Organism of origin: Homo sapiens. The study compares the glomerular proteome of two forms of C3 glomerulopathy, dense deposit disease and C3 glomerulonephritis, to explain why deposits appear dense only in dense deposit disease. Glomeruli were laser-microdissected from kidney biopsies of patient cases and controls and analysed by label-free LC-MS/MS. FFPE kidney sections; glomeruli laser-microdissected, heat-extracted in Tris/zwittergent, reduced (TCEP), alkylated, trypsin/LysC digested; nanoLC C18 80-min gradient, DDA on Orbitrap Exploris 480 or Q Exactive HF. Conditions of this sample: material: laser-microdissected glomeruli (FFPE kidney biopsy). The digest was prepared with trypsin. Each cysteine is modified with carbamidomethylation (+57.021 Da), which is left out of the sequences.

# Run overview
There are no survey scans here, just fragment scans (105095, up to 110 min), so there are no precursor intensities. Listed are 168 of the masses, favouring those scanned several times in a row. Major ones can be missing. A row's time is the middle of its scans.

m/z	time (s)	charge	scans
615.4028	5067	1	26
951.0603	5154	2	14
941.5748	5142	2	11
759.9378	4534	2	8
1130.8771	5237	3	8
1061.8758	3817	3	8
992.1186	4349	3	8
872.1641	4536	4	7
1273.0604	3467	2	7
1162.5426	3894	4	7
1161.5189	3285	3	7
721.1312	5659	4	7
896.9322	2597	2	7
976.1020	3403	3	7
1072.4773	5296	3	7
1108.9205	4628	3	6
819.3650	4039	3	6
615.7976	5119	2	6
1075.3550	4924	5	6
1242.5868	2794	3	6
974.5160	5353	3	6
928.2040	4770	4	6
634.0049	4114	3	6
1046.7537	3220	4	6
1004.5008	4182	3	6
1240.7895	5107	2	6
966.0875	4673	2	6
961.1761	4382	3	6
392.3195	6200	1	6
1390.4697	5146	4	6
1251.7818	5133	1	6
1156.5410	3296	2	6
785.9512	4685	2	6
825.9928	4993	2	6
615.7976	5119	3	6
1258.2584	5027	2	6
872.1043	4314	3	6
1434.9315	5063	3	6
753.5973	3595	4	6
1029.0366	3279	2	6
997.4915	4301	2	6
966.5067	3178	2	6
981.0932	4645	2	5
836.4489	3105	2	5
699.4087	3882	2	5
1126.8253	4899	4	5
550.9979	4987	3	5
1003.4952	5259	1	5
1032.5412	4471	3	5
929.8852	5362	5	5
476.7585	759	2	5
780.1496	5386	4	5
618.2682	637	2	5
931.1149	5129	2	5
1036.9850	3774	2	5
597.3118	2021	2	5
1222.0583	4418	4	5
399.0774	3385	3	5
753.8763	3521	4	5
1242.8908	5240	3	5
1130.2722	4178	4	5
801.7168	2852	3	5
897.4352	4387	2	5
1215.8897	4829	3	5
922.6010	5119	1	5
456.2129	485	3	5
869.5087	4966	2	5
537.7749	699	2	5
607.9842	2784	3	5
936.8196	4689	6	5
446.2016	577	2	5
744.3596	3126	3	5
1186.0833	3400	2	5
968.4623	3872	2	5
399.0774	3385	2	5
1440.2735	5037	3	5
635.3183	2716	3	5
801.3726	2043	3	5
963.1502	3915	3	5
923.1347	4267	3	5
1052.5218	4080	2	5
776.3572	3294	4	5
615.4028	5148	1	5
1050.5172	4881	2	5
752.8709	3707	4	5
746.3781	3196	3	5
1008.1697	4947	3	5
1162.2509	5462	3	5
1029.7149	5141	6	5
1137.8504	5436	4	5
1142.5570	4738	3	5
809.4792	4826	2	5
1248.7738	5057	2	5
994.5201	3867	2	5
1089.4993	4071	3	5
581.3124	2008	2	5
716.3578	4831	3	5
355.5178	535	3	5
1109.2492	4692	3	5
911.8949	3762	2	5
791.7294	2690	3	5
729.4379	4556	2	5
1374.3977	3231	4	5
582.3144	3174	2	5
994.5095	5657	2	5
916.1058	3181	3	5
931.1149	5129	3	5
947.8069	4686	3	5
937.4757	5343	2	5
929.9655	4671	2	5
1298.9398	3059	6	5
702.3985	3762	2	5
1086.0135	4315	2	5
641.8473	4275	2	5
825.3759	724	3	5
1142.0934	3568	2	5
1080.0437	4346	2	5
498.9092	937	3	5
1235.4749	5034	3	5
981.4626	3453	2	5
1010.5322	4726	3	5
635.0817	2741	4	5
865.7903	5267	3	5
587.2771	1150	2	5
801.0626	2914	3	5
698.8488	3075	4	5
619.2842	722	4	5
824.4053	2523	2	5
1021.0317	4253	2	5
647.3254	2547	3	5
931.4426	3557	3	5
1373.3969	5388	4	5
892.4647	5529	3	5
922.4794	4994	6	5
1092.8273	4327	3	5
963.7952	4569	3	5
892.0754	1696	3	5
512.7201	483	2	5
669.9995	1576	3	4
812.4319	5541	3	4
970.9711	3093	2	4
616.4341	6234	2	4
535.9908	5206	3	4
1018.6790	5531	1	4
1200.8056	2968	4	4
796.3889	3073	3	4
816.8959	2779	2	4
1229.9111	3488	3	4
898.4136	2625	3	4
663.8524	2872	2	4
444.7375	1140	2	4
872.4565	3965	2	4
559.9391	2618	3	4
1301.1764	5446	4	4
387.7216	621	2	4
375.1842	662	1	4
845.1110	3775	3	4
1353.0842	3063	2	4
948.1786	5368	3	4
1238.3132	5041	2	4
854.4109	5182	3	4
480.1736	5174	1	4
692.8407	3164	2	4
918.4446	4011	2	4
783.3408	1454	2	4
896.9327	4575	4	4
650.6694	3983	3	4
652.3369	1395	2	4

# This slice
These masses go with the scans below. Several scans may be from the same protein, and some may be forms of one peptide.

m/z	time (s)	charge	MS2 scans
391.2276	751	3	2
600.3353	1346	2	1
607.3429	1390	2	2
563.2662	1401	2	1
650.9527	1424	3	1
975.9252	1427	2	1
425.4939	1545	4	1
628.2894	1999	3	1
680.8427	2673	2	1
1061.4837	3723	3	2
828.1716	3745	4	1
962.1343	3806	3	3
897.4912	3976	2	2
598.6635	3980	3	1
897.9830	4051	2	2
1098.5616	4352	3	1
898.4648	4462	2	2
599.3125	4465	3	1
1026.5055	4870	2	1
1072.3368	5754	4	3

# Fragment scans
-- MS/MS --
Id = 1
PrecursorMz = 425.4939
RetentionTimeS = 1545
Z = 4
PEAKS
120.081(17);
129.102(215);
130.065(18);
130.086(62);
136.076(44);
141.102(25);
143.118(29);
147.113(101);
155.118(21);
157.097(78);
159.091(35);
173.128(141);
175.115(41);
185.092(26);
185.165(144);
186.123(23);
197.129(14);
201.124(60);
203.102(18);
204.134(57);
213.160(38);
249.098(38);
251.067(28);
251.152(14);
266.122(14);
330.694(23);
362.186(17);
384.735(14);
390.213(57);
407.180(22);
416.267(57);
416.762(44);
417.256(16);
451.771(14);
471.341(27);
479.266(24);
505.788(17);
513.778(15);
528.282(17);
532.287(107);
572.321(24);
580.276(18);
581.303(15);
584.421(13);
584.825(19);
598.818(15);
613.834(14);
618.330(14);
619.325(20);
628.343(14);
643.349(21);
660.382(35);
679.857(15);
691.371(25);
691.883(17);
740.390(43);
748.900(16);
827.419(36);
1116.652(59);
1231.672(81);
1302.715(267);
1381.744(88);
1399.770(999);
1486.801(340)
Fragment assignments:
mz,ion
1399.77,y13
1486.80,y14
1302.72,y12
129.10,y1-H2O
185.17,a2
173.13,LS-CO internal
532.29,y5
147.11,y1
1231.67,y11
157.10,SP-CO internal
130.09,y1-NH3
201.12,LS internal
1116.65,y10
204.13,y2
390.21,y3
213.16,b2
660.38,y6
159.09,immonium W
185.09,SP internal
479.27,y9-NH3^2
186.12,y2-H2O
330.69,y6^2
643.35,y6-NH3
Best match: VLSPADK(+14.02)TNVKAAWGK
How sure: 80%
Alternatives: other [20%]
Source protein: Hemoglobin subunit alpha (HBA1, P69905) (or a close relative), if the peptide is right

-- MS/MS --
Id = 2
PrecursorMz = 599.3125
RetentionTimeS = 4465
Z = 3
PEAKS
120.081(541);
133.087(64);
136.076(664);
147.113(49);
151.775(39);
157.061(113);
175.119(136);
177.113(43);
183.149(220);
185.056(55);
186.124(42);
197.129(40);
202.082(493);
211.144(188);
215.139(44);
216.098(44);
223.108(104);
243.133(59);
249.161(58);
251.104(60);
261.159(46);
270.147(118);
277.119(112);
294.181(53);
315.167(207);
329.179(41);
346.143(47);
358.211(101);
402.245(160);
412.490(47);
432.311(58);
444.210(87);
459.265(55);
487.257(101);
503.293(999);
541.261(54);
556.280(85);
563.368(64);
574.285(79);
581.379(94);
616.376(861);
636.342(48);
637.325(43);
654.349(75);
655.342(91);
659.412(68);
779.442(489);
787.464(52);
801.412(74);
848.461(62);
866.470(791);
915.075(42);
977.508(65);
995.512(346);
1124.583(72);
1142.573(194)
Fragment assignments:
mz,ion
503.29,y4
616.38,y5
866.47,y7
136.08,immonium Y
120.08,immonium F
202.08,b2
779.44,y6
995.51,y8
183.15,PL-CO internal
315.17,b3
1142.57,y9
211.14,PL internal
402.25,y3
175.12,y1
277.12,FE internal
223.11,SY-CO internal
358.21,PLF internal
487.26,EPLF internal
444.21,b4
574.29,PLFES internal
654.35,b6
801.41,b7
1124.58,y9-H2O
977.51,y8-H2O
848.46,y7-H2O
251.10,SY internal
243.13,LE internal
185.06,b2-NH3
541.26,b5
636.34,b6-H2O
261.16,LF internal
215.14,IT internal
216.10,TN internal
637.33,b6-NH3
197.13,IT-H2O internal
Best match: SNLEPLFESYITNLR
How sure: 99%
Source protein: Keratin, type II cuticular Hb4 (KRT84, Q9NSB2) (or a close relative), a common contaminant

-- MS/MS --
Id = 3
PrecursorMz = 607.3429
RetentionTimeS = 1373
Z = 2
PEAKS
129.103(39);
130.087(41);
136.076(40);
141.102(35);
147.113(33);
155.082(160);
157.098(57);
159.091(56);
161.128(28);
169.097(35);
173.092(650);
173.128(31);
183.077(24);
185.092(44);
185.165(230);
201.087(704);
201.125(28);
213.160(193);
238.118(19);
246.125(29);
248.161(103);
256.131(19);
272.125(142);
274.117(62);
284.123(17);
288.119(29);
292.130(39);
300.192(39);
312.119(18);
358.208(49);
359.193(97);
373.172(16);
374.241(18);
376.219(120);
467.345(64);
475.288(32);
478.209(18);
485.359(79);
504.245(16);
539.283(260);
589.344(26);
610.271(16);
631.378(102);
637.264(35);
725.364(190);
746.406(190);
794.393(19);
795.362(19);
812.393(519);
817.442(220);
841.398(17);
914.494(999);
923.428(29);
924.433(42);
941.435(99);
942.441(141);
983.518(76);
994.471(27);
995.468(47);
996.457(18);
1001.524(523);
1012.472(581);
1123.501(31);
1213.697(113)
Fragment assignments:
mz,ion
914.49,y8
1001.52,y9
185.17,a2
817.44,y7
213.16,b2
746.41,y6
631.38,y5
983.52,y9-H2O
130.09,y1-NH3
300.19,b3
129.10,y1-H2O
147.11,y1
238.12,SPA-H2O internal
256.13,SPA internal
284.12,PAD internal
Best match: VLSPADK(+42.01)TNVK
How sure: 90%
Source protein: Hemoglobin subunit alpha (HBA1, P69905) (or a close relative)

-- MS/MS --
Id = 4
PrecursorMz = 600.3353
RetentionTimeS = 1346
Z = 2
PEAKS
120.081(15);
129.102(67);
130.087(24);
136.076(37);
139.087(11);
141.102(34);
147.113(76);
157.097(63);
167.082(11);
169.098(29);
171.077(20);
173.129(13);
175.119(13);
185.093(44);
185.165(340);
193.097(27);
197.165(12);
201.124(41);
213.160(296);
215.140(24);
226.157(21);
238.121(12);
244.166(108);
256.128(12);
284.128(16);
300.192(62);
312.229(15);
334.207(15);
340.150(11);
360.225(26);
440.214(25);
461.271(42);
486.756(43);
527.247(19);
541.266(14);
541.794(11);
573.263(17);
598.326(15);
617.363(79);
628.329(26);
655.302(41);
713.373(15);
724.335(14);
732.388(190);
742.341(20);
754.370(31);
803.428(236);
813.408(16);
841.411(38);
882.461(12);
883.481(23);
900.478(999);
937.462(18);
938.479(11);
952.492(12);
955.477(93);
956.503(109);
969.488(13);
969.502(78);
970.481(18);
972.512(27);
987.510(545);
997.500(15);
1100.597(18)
Compared with scan 3, this peptide measures about 14.02 Da lighter. Recurring here: that scan's b2, b3 and y1. Moved by the same mass: scan 3's y5 to 617.36, y6 to 732.39, y7 to 803.43, y8 to 900.48, y9 to 987.51.
Fragment assignments:
mz,ion
900.48,y8
987.51,y9
185.17,a2
213.16,b2
803.43,y7
732.39,y6
617.36,y5
969.50,y9-H2O
147.11,y1
129.10,y1-H2O
157.10,SP-CO internal
300.19,b3
185.09,SP internal
461.27,y4
201.12,LS internal
655.30,PADK(+27.99)TN internal
141.10,PA-CO internal
169.10,PA internal
360.23,y3
440.21,PADK(+27.99) internal
130.09,y1-NH3
937.46,b9-NH3
1100.60,y10
970.48,y9-NH3
541.27,PADK(+27.99)T internal
173.13,LS-CO internal
256.13,SPA internal
238.12,SPA-H2O internal
882.46,y8-H2O
541.79,y10-H2O^2
167.08,SP-H2O internal
Best match: VLSPADK(+27.99)TNVK
How sure: 90%
Source protein: Hemoglobin subunit alpha (HBA1, P69905) (or a close relative)

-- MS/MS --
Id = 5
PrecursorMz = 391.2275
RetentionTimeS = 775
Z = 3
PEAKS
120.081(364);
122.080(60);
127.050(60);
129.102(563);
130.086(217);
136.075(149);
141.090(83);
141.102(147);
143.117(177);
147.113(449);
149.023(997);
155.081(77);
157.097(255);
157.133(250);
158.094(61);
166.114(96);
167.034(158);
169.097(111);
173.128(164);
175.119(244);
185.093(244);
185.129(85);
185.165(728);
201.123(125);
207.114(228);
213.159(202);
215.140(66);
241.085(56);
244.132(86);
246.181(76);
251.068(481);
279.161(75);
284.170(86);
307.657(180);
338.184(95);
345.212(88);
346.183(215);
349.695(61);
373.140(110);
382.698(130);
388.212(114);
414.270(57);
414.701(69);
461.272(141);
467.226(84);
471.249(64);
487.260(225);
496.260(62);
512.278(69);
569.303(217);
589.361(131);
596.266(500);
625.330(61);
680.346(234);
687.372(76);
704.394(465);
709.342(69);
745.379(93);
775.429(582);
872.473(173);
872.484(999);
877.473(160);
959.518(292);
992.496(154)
Against scan 4, this peptide measures about 28.00 Da lighter. Shared peaks include that scan's b2, y1 and y4. Shifted by that mass: that scan's y5 to 589.36, y6 to 704.39, y7 to 775.43, y8 to 872.48, y9 to 959.52.
Fragment assignments:
mz,ion
872.48,y8
185.17,a2
775.43,y7
129.10,y1-H2O
704.39,y6
147.11,y1
959.52,y9
130.09,y1-NH3
213.16,b2
461.27,y4
589.36,y5
246.18,y2
687.37,y6-NH3
Best match: VLSPADKTNVK
How sure: 99%
Source protein: Hemoglobin subunit alpha (HBA1, P69905) (or a close relative)

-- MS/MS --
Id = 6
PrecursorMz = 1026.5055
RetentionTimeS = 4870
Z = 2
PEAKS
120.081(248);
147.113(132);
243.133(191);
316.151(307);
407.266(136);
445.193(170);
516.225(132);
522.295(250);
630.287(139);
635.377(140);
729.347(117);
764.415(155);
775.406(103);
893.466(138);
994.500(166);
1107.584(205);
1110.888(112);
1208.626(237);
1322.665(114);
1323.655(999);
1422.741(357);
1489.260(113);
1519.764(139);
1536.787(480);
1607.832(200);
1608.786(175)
Fragment assignments:
mz,ion
1323.66,y11
1536.79,y13
1422.74,y12
316.15,b3
522.30,y4
120.08,immonium F
1208.63,y10
1107.58,y9
1607.83,y14
243.13,LE internal
445.19,b4
994.50,y8
764.42,y6
635.38,y5
1519.76,y13-NH3
893.47,y7
407.27,y3
147.11,y1
516.23,b5
729.35,b7
Best match: SDLEANVDTLTQ(+0.98)EIDFLK
How sure: 99%
Source protein: Keratin, type II cuticular Hb4 (KRT84, Q9NSB2) (or a close relative), a common contaminant

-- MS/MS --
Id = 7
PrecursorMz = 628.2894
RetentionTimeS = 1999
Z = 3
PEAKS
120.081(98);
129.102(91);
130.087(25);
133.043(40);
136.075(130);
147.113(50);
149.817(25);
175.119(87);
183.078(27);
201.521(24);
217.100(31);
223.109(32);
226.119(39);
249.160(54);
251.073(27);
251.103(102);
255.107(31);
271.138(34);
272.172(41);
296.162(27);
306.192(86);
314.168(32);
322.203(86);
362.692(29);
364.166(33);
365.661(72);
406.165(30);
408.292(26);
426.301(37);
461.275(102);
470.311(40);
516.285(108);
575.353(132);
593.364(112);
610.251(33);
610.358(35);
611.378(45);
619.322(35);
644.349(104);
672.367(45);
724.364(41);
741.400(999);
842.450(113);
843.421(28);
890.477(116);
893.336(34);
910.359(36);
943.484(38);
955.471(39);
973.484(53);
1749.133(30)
Fragment assignments:
mz,ion
741.40,y6
842.45,y7
516.29,y4
644.35,y5
120.08,immonium F
129.10,a2
175.12,y1
973.48,y8
724.36,y6-NH3
133.04,immonium C(cam)
955.47,y8-H2O
226.12,PQ internal
910.36,b9
893.34,b9-NH3
271.14,b3
314.17,y5-NH3^2
362.69,y6-NH3^2
Best match: VGNFSSCSAMTPQNLNR
How sure: 90%
Source protein: Keratin, type II cuticular Hb4 (KRT84, Q9NSB2) (or a close relative), a common contaminant

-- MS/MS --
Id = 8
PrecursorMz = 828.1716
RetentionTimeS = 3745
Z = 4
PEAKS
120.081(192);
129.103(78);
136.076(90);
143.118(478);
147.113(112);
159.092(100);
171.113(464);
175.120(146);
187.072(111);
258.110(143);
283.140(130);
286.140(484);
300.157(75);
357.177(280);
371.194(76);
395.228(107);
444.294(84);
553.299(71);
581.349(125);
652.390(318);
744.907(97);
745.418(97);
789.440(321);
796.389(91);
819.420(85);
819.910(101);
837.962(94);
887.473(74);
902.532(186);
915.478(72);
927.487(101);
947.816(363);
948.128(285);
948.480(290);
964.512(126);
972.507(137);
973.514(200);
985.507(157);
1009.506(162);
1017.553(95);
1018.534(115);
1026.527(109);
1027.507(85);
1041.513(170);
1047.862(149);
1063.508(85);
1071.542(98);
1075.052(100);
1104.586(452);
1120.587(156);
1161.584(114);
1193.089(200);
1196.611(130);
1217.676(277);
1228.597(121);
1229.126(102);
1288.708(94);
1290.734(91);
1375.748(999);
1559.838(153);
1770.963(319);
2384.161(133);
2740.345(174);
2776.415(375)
Fragment assignments:
mz,ion
1375.75,y12
286.14,b3
143.12,a2
171.11,b2
1104.59,y9
2776.42,y26-CH4SO
789.44,y6
1770.96,y16
652.39,y5
357.18,b4
1217.68,y10
902.53,y7
1559.84,y14
175.12,y1
258.11,ADA internal
2384.16,y21
283.14,PNA internal
581.35,y4
187.07,AD internal
395.23,y6^2
744.91,y13^2
1017.55,y8
1288.71,y11
444.29,y3
371.19,ADAL internal
300.16,DAL internal
553.30,b6-H2O
Best match: VADALTNAVAHVDDM(+15.99)PNALSALSDLHAHK(+27.99)LR
How sure: 85%
Alternatives: other [15%]
Source protein: Hemoglobin subunit alpha (HBA1, P69905) (or a close relative)

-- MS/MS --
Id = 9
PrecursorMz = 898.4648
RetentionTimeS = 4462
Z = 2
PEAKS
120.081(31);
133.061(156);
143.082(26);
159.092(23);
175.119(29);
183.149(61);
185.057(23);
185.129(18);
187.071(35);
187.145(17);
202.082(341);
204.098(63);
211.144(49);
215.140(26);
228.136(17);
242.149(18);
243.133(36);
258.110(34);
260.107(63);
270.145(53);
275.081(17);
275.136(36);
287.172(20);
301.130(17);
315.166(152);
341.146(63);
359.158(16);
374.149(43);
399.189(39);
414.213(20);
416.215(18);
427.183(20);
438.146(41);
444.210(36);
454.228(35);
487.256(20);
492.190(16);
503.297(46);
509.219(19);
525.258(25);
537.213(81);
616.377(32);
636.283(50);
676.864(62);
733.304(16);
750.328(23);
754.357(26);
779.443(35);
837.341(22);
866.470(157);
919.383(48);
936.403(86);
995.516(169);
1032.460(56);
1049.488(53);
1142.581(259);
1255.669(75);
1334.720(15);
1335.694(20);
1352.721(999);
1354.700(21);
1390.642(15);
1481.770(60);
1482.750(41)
The same neutral mass as scan 2, at another charge and at about the same time. Recurring here: that scan's b4, y1, y4, y5, y6, y7, y8 and y9.
Fragment assignments:
mz,ion
1352.72,y11
202.08,b2
1142.58,y9
995.52,y8
866.47,y7
315.17,b3
1255.67,y10
676.86,y11^2
183.15,PL-CO internal
1481.77,y12
211.14,PL internal
503.30,y4
444.21,b4
243.13,LE internal
454.23,NLEP internal
779.44,y6
616.38,y5
120.08,immonium F
175.12,y1
215.14,IT internal
185.06,b2-NH3
1335.69,y11-NH3
487.26,EPLF internal
427.18,b4-NH3
287.17,a3
416.22,a4
187.15,IT-CO internal
228.14,NL internal
1334.72,y11-H2O
Best match: SNLEPLFESYITNLR
How sure: 99%
Source protein: Keratin, type II cuticular Hb4 (KRT84, Q9NSB2) (or a close relative), a common contaminant

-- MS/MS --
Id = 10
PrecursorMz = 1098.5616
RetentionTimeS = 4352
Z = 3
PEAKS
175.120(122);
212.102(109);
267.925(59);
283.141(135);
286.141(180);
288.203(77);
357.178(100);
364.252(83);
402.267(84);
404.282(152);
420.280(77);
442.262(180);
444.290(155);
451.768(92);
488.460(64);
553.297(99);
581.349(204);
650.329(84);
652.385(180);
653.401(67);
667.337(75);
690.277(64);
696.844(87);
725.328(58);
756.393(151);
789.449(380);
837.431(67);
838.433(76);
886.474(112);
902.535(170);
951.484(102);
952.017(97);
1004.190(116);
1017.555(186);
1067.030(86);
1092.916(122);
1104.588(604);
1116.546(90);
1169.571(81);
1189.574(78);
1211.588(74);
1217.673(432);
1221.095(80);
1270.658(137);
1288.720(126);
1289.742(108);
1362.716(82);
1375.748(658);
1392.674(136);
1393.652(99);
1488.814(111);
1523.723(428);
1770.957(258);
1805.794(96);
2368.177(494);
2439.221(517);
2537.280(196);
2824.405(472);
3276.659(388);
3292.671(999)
Against scan 8, the neutral mass is about 15.99 Da lighter. Recurring here: scan 8's y6, y7, y8, y9, y10, y11, y12 and y16. Moved by the same mass: scan 8's y21 to 2368.18.
Fragment assignments:
mz,ion
1375.75,y12
1104.59,y9
2439.22,y22
2368.18,y21
2824.41,y26
1217.67,y10
1523.72,b15
789.45,y6
1770.96,y16
581.35,y4
1017.56,y8
286.14,b3
652.39,y5
902.54,y7
444.29,y3
756.39,b8
1392.67,b14
283.14,PNA internal
1288.72,y11
175.12,y1
1488.81,y13
212.10,PN internal
357.18,b4
553.30,b6-H2O
451.77,y7^2
696.84,b14^2
288.20,y2
838.43,b9-NH3
667.34,b7-H2O
1211.59,y22-NH3^2
837.43,b9-H2O
Best match: VADALTNAVAHVDDMPNALSALSDLHAHK(+27.99)LR
How sure: 90%
Source protein: Hemoglobin subunit alpha (HBA1, P69905) (or a close relative)

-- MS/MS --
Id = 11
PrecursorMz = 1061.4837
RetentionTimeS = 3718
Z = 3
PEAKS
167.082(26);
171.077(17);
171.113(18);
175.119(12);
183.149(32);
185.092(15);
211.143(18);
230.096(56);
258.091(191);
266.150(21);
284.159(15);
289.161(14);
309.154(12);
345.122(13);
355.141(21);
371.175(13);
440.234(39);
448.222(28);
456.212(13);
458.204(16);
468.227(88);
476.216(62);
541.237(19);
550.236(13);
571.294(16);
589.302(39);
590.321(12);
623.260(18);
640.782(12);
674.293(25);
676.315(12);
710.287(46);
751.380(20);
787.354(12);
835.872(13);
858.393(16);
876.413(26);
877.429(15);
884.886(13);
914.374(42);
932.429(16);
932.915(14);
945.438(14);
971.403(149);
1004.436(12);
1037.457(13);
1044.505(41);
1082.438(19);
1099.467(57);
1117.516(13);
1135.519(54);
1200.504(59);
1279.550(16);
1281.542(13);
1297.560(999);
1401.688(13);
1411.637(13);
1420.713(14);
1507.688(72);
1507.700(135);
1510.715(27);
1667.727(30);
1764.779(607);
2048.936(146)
Fragment assignments:
mz,ion
1297.56,y13
1764.78,y17
258.09,PC internal
971.40,y10
1507.70,y15
468.23,PCPL internal
476.22,b5
1200.50,y12
1099.47,y11
230.10,PC-CO internal
1135.52,b11
710.29,y7
914.37,y9
589.30,b6
183.15,PL-CO internal
1667.73,y16
448.22,a5
876.41,b9
167.08,PS-H2O internal
355.14,PCP internal
266.15,VPS-H2O internal
541.24,y11-H2O^2
1082.44,y11-NH3
623.26,y6
211.14,PL internal
458.20,b5-H2O
571.29,b6-H2O
858.39,b9-H2O
1279.55,y13-H2O
932.43,y18^2
284.16,VPS internal
185.09,PS internal
289.16,y3
371.18,CPL internal
345.12,b4-H2O
550.24,y11^2
1117.52,b11-H2O
787.35,b8-H2O
175.12,y1
Best match: SGSMLISEACVPSVPCPLPTQGGFSSCSGGR
How sure: 99%
Source protein: Keratin, type II cuticular Hb4 (KRT84, Q9NSB2) (or a close relative), a common contaminant

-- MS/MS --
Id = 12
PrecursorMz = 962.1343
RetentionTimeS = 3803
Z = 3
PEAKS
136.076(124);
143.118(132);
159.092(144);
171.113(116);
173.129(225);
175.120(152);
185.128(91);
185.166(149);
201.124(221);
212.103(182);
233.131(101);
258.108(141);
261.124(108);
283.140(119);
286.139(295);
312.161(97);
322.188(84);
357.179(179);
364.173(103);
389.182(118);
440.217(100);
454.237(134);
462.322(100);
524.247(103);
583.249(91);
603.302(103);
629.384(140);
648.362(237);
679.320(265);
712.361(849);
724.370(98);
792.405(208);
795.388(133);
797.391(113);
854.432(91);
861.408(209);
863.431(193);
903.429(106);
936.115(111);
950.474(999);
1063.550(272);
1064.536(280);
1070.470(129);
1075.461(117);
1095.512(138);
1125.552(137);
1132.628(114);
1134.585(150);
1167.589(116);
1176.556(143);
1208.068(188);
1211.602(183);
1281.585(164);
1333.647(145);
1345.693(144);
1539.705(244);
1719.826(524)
Against scan 8, this peptide measures about 425.28 Da lighter. Shared peaks include that scan's b2, b3 and b4. Shifted by that mass: scan 8's y6 to 364.17 (y3 here), y9 to 679.32 (y6 here), y10 to 792.41 (y7 here), y11 to 863.43 (y8 here), y12 to 950.47 (y9 here).
Fragment assignments:
mz,ion
950.47,y9
286.14,b3
1063.55,b11
679.32,y6
1539.71,b15
792.41,y7
863.43,y8
1208.07,y23^2
357.18,b4
1134.59,y11
1345.69,y13
258.11,ADA internal
795.39,y15-H2O^2
143.12,a2
283.14,PNA internal
171.11,b2
364.17,y3
322.19,LHA internal
Best match: VADALTNAVAHVDDM(+15.99)PNALSALSDLHAH
How sure: 80%
Alternatives: VADALTNAVAH(+15.99)VDDMPNALSALSDLHAH [10%]
Source protein: Hemoglobin subunit alpha (HBA1, P69905) (or a close relative)

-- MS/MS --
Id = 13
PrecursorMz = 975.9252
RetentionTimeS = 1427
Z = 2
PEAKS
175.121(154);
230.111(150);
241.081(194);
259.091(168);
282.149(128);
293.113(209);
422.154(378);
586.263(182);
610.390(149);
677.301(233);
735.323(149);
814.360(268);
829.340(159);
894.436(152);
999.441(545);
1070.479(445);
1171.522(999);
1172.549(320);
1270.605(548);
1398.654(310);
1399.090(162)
Fragment assignments:
mz,ion
1171.52,y10
1270.61,y11
999.44,y8
1070.48,y9
422.15,b3
1398.65,y12
814.36,y6
677.30,y5
293.11,b2
241.08,EE-H2O internal
586.26,y10^2
259.09,EE internal
175.12,y1
230.11,TAG internal
Best match: YEEMQVTAGQHCDNLR
How sure: 99%
Source protein: Keratin, type II cuticular Hb4 (KRT84, Q9NSB2) (or a close relative), a common contaminant

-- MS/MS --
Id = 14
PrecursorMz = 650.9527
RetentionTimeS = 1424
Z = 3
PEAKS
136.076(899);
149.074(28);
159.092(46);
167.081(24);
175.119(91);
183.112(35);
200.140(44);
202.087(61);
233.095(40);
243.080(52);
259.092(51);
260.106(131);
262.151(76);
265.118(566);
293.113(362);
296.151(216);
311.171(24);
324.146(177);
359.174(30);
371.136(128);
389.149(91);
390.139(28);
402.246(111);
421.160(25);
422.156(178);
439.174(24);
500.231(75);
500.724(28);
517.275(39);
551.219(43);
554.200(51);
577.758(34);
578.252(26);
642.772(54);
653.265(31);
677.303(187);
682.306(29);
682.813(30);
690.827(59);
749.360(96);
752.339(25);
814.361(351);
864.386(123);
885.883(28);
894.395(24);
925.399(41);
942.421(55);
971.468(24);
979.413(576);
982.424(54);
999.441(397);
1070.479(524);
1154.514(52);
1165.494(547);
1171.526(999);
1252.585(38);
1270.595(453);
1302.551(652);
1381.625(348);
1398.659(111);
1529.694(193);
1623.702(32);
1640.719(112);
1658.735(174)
Same neutral mass as scan 13, at another charge and at about the same time. The peaks in common include that scan's y1, y5, y6, y8, y9, y10, y11 and y12.
Fragment assignments:
mz,ion
1171.53,y10
136.08,immonium Y
265.12,a2
1070.48,y9
1270.60,y11
999.44,y8
293.11,b2
814.36,y6
1381.63,y12-NH3
1529.69,y13
677.30,y5
422.16,b3
1658.74,y14
260.11,MQ internal
371.14,EMQ-H2O internal
1640.72,y14-H2O
1398.66,y12
402.25,y3
389.15,EMQ internal
175.12,y1
690.83,y12-H2O^2
942.42,y7
982.42,y8-NH3
259.09,EE internal
925.40,y7-NH3
517.28,y4
1252.59,y11-H2O
577.76,y10-NH3^2
359.17,MQV internal
885.88,y15-NH3^2
894.40,y15^2
Best match: YEEMQVTAGQHCDNLR
How sure: 99%
Source protein: Keratin, type II cuticular Hb4 (KRT84, Q9NSB2) (or a close relative), a common contaminant
Apparently also in the isolation window: HWDDVVCESR [z=2] - y2 262.15, b2 324.15, b3 439.17, b4 554.20, b5 653.27, y6 749.36, b6 752.34, y7 864.39, y8 979.41, y9 1165.49

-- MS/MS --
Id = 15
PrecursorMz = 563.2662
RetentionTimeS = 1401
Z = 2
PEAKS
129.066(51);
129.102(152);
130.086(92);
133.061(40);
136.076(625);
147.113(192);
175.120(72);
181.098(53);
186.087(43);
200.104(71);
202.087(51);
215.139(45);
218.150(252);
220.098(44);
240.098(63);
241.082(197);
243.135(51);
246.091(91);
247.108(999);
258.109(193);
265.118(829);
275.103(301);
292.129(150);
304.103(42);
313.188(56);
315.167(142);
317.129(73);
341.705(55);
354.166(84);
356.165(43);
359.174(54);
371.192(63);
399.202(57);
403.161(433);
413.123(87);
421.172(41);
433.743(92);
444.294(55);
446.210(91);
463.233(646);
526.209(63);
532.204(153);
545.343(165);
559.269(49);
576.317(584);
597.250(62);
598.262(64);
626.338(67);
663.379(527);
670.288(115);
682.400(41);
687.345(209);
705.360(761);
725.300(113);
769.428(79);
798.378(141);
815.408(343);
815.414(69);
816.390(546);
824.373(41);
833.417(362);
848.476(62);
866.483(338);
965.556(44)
Fragment assignments:
mz,ion
265.12,a2
705.36,y6
463.23,y4
136.08,immonium Y
576.32,y5
816.39,y7-NH3
403.16,b3-H2O
833.42,y7
815.41,y7-H2O
275.10,b2-H2O
218.15,y2
687.35,y6-H2O
258.11,QE internal
147.11,y1
532.20,b4-H2O
129.10,y1-H2O
292.13,YQ internal
315.17,y3-NH3
130.09,y1-NH3
446.21,y4-NH3
246.09,MN internal
317.13,MNA internal
371.19,QEL internal
240.10,QE-H2O internal
359.17,LMN internal
243.14,EL internal
215.14,EL-CO internal
186.09,NA internal
421.17,b3
Best match: EYQELMNAK
How sure: 99%
Source protein: Keratin, type II cuticular Hb4 (KRT84, Q9NSB2) (or a close relative), a common contaminant

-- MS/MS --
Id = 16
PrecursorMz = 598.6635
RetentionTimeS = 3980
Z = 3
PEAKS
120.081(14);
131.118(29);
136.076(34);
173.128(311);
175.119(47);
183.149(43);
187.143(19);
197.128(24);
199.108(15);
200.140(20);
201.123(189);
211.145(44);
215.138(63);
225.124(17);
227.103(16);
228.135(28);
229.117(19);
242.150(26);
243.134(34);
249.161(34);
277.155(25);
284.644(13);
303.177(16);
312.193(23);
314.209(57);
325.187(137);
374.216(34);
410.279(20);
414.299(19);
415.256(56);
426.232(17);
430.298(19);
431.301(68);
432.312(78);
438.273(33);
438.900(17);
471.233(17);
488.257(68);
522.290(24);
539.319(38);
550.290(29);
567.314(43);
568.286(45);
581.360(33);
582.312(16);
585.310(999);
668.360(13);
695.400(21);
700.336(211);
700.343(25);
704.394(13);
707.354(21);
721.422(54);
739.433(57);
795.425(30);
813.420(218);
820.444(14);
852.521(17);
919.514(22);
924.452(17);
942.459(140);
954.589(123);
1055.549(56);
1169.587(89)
Fragment assignments:
mz,ion
585.31,y5
173.13,a2
813.42,y7
700.34,y6
201.12,b2
942.46,y8
325.19,PLN internal
1169.59,y10
488.26,y4
215.14,LT internal
739.43,b7
314.21,b3
1055.55,y9
415.26,b4
721.42,b7-H2O
175.12,y1
568.29,y5-NH3
211.15,PL internal
567.31,PLNLE internal
183.15,PL-CO internal
374.22,y3
243.13,LE internal
438.27,PLNL internal
228.14,LN internal
197.13,LT-H2O internal
312.19,LTP internal
200.14,LN-CO internal
229.12,ID internal
187.14,LT-CO internal
225.12,LE-H2O internal
426.23,TPLN internal
924.45,y8-H2O
471.23,y4-NH3
852.52,b8
303.18,y2
199.11,TP internal
284.64,y5-NH3^2
Best match: SLLTPLNLEIDPNAQR
How sure: 99%
Source protein: Keratin, type II cuticular Hb4 (KRT84, Q9NSB2) (or a close relative), a common contaminant

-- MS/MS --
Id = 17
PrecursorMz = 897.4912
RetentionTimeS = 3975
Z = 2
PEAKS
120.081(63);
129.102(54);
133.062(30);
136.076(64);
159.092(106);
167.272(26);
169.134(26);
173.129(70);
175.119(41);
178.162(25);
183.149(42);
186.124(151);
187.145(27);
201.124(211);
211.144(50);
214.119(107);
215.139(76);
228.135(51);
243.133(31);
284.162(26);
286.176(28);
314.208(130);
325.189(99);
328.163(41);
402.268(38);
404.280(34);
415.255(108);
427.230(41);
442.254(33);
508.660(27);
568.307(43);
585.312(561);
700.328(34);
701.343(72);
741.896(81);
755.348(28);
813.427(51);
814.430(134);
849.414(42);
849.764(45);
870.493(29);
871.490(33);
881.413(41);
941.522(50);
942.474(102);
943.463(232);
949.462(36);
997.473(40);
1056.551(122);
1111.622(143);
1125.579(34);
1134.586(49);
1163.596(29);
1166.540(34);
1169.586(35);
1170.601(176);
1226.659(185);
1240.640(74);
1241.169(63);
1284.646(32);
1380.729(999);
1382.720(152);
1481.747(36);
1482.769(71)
Same neutral mass as scan 16, at another charge and at about the same time. The peaks in common include that scan's b3, b4, y1, y5, y6, y7, y8 and y10.
Fragment assignments:
mz,ion
585.31,y5
201.12,b2
314.21,b3
415.26,b4
942.47,y8
325.19,PLN internal
173.13,a2
813.43,y7
175.12,y1
1169.59,y10
700.33,y6
Best match: SLLTPLNLEIDPNAQR
How sure: 99%
Source protein: Keratin, type II cuticular Hb4 (KRT84, Q9NSB2) (or a close relative), a common contaminant

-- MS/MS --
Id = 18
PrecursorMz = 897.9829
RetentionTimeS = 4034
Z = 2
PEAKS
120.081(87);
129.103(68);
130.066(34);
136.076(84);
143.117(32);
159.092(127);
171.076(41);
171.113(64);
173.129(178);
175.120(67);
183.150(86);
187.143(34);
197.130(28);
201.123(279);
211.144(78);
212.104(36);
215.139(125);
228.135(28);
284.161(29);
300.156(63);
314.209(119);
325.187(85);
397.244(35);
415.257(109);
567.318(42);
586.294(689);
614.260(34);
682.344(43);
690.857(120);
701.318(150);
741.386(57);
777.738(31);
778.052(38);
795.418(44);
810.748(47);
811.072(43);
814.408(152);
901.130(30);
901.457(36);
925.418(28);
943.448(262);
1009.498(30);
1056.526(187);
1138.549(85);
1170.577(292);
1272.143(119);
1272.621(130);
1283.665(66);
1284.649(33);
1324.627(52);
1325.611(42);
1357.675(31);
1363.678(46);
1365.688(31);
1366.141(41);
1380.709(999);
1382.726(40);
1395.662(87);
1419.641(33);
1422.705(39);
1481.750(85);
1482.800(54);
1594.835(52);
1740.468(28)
Relative to scan 16, the neutral mass is about 0.98 Da heavier. The peaks in common include scan 16's b2, b3, b4 and y1. Moved by the same mass: that scan's y5 to 586.29, y6 to 701.32, y7 to 814.41, y8 to 943.45, y9 to 1056.53.
Fragment assignments:
mz,ion
1380.71,y12
586.29,y5
1170.58,y10
201.12,b2
943.45,y8
1056.53,y9
173.13,a2
814.41,y7
701.32,y6
215.14,LT internal
690.86,y12^2
314.21,b3
415.26,b4
183.15,PL-CO internal
325.19,PLN internal
1481.75,y13
211.14,PL internal
175.12,y1
1283.67,y11
741.39,y13^2
1594.84,y14
1363.68,y12-NH3
682.34,y12-NH3^2
212.10,PN internal
397.24,b4-H2O
187.14,LT-CO internal
228.14,LN internal
197.13,LT-H2O internal
Best match: SLLTPLNLEIDPNAQ(+0.98)R
How sure: 50%
Alternatives: SLLTPLNLEIDPN(+0.98)AQR [45%]
Source protein: Keratin, type II cuticular Hb4 (KRT84, Q9NSB2) (or a close relative), a common contaminant

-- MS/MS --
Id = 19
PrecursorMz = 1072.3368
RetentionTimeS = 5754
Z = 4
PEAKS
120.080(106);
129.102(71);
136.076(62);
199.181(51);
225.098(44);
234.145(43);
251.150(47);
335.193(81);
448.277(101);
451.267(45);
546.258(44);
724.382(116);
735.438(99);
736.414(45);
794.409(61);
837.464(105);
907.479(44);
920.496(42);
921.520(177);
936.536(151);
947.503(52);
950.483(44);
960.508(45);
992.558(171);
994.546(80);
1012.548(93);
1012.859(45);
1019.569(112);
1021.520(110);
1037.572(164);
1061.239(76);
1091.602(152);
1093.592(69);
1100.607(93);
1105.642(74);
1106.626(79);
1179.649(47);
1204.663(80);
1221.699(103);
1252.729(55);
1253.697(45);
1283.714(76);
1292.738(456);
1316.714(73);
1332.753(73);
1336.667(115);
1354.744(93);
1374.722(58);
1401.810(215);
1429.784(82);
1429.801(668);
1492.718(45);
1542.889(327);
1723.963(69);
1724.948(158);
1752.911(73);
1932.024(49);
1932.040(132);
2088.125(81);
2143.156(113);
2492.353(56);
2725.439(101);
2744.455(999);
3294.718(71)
Fragment assignments:
mz,ion
2744.46,y26
1429.80,b13
1292.74,b12
1542.89,b14
1401.81,a13
921.52,y9
992.56,y10
1037.57,b9
1091.60,y21-NH3^2
936.54,b8
1932.04,y18
724.38,b6
1019.57,b9-H2O
120.08,immonium F
837.46,b7
1221.70,b11
448.28,y4
735.44,y7
2088.13,b19
335.19,y3
1061.24,b29^3
1105.64,y11
1316.71,b25-H2O^2
129.10,y1-H2O
3294.72,b30
1723.96,y16
2492.35,b23
1252.73,y12
199.18,a2
251.15,HL internal
451.27,b4
225.10,SH internal
546.26,PAEFT internal
234.15,y2
920.50,b17^2
Best match: LLSHCLLVTLAAHLPAEFTPAVHASLDK(+27.99)FLASVSTVLTSK
How sure: 75%
Alternatives: LLSHCLLVTLAAHLPAEFTPAVHAS(+27.99)LDKFLASVSTVLTSK [10%]; other [15%]
Source protein: Hemoglobin subunit alpha (HBA1, P69905) (or a close relative)

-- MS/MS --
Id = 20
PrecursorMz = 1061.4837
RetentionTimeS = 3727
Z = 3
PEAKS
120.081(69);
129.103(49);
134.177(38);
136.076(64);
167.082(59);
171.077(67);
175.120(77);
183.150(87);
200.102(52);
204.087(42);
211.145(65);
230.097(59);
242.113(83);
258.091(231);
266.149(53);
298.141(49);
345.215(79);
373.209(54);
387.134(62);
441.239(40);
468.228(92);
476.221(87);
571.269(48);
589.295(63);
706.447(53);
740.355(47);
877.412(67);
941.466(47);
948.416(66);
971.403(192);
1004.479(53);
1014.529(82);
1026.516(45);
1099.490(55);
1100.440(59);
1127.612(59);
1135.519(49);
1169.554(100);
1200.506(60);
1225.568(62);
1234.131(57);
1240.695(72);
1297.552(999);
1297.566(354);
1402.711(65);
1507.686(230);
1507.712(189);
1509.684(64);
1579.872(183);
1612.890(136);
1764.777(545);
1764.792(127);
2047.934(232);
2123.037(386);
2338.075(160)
Same precursor as scan 11 and at about the same time. Recurring here: that scan's b6, b11, y1, y10, y12, y13, y15 and y17.
Fragment assignments:
mz,ion
1764.78,y17
1297.57,y13
2047.93,y20
1507.69,y15
971.40,y10
468.23,PCPL internal
476.22,b5
175.12,y1
120.08,immonium F
589.30,b6
1200.51,y12
1135.52,b11
Best match: SGSMLISEACVPSVPCPLPTQGGFSSCSGGR
How sure: 90%
Source protein: Keratin, type II cuticular Hb4 (KRT84, Q9NSB2) (or a close relative), a common contaminant

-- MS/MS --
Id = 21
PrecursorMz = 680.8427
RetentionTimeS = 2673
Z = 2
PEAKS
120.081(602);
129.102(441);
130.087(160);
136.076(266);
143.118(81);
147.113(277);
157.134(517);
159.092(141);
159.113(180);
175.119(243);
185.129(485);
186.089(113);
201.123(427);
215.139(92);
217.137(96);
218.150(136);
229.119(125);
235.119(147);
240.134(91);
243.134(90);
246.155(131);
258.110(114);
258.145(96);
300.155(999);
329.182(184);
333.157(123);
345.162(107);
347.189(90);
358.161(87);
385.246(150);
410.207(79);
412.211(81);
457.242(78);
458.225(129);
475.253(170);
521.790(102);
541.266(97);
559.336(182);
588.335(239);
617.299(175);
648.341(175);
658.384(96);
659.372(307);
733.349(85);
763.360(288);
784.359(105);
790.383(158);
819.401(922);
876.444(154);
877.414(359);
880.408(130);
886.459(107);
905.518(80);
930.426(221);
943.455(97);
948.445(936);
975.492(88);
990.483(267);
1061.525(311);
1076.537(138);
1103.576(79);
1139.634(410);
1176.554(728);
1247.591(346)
Fragment assignments:
mz,ion
300.16,b3
948.45,y8
819.40,y7
1176.55,y10
157.13,a2
185.13,b2
129.10,y1-H2O
201.12,y2-NH3
1247.59,y11
1061.53,y9
659.37,y6
147.11,y1
588.34,y5
930.43,y8-H2O
329.18,y3-H2O
475.25,y4
130.09,y1-NH3
218.15,y2
458.23,y4-NH3
229.12,DL internal
258.11,QQ(+0.98) internal
345.16,CAL internal
215.14,LE-CO internal
347.19,y3
243.13,LE internal
358.16,DLE internal
410.21,y7^2
457.24,y4-H2O
Best match: LADLECALQQ(+0.98)AK
How sure: 95%
Source protein: Keratin, type II cuticular Hb4 (KRT84, Q9NSB2) (or a close relative), a common contaminant

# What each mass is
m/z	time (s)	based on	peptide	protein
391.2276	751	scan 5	VLSPADKTNVK	HBA1 (or a close relative)
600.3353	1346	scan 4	VLSPADK(+27.99)TNVK	HBA1 (or a close relative)
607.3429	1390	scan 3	VLSPADK(+42.01)TNVK	HBA1 (or a close relative)
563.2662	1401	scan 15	EYQELMNAK	KRT84 (or a close relative), a contaminant
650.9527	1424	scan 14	YEEMQVTAGQHCDNLR	KRT84 (or a close relative), a contaminant
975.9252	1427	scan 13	YEEMQVTAGQHCDNLR	KRT84 (or a close relative), a contaminant
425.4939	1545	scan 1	VLSPADK(+14.02)TNVKAAWGK (uncertain)	HBA1 (or a close relative), if the peptide is right
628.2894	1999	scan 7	VGNFSSCSAMTPQNLNR	KRT84 (or a close relative), a contaminant
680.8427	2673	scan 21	LADLECALQQ(+0.98)AK	KRT84 (or a close relative), a contaminant
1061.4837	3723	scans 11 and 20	SGSMLISEACVPSVPCPLPTQGGFSSCSGGR	KRT84 (or a close relative), a contaminant
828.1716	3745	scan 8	VADALTNAVAHVDDM(+15.99)PNALSALSDLHAHK(+27.99)LR	HBA1 (or a close relative)
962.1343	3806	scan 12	VADALTNAVAHVDDM(+15.99)PNALSALSDLHAH (site uncertain)	HBA1 (or a close relative)
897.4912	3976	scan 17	SLLTPLNLEIDPNAQR	KRT84 (or a close relative), a contaminant
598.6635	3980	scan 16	SLLTPLNLEIDPNAQR	KRT84 (or a close relative), a contaminant
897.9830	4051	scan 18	SLLTPLNLEIDPNAQ(+0.98)R (site uncertain)	KRT84 (or a close relative), a contaminant
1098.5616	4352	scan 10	VADALTNAVAHVDDMPNALSALSDLHAHK(+27.99)LR	HBA1 (or a close relative)
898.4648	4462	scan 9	SNLEPLFESYITNLR	KRT84 (or a close relative), a contaminant
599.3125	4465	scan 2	SNLEPLFESYITNLR	KRT84 (or a close relative), a contaminant
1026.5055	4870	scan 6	SDLEANVDTLTQ(+0.98)EIDFLK	KRT84 (or a close relative), a contaminant
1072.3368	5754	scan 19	LLSHCLLVTLAAHLPAEFTPAVHASLDK(+27.99)FLASVSTVLTSK (site uncertain)	HBA1 (or a close relative)

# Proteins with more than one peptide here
- Scans 2, 6, 7, 9, 11, 13, 14, 15, 16, 17, 18, 20 and 21: 8 peptides of Keratin, type II cuticular Hb4 (KRT84, Q9NSB2), a common contaminant. These scans cover residues 14-30, 145-160, 208-222, 282-299, 360-375, 427-438, 447-455 and 553-583 of its 600 residues.
- Scans 3, 4, 5, 8, 10, 12 and 19: 4 peptides of Hemoglobin subunit alpha (HBA1, P69905). These scans cover residues 2-12, 63-93 and 101-140 of its 142 residues. Scan 1 may belong here too.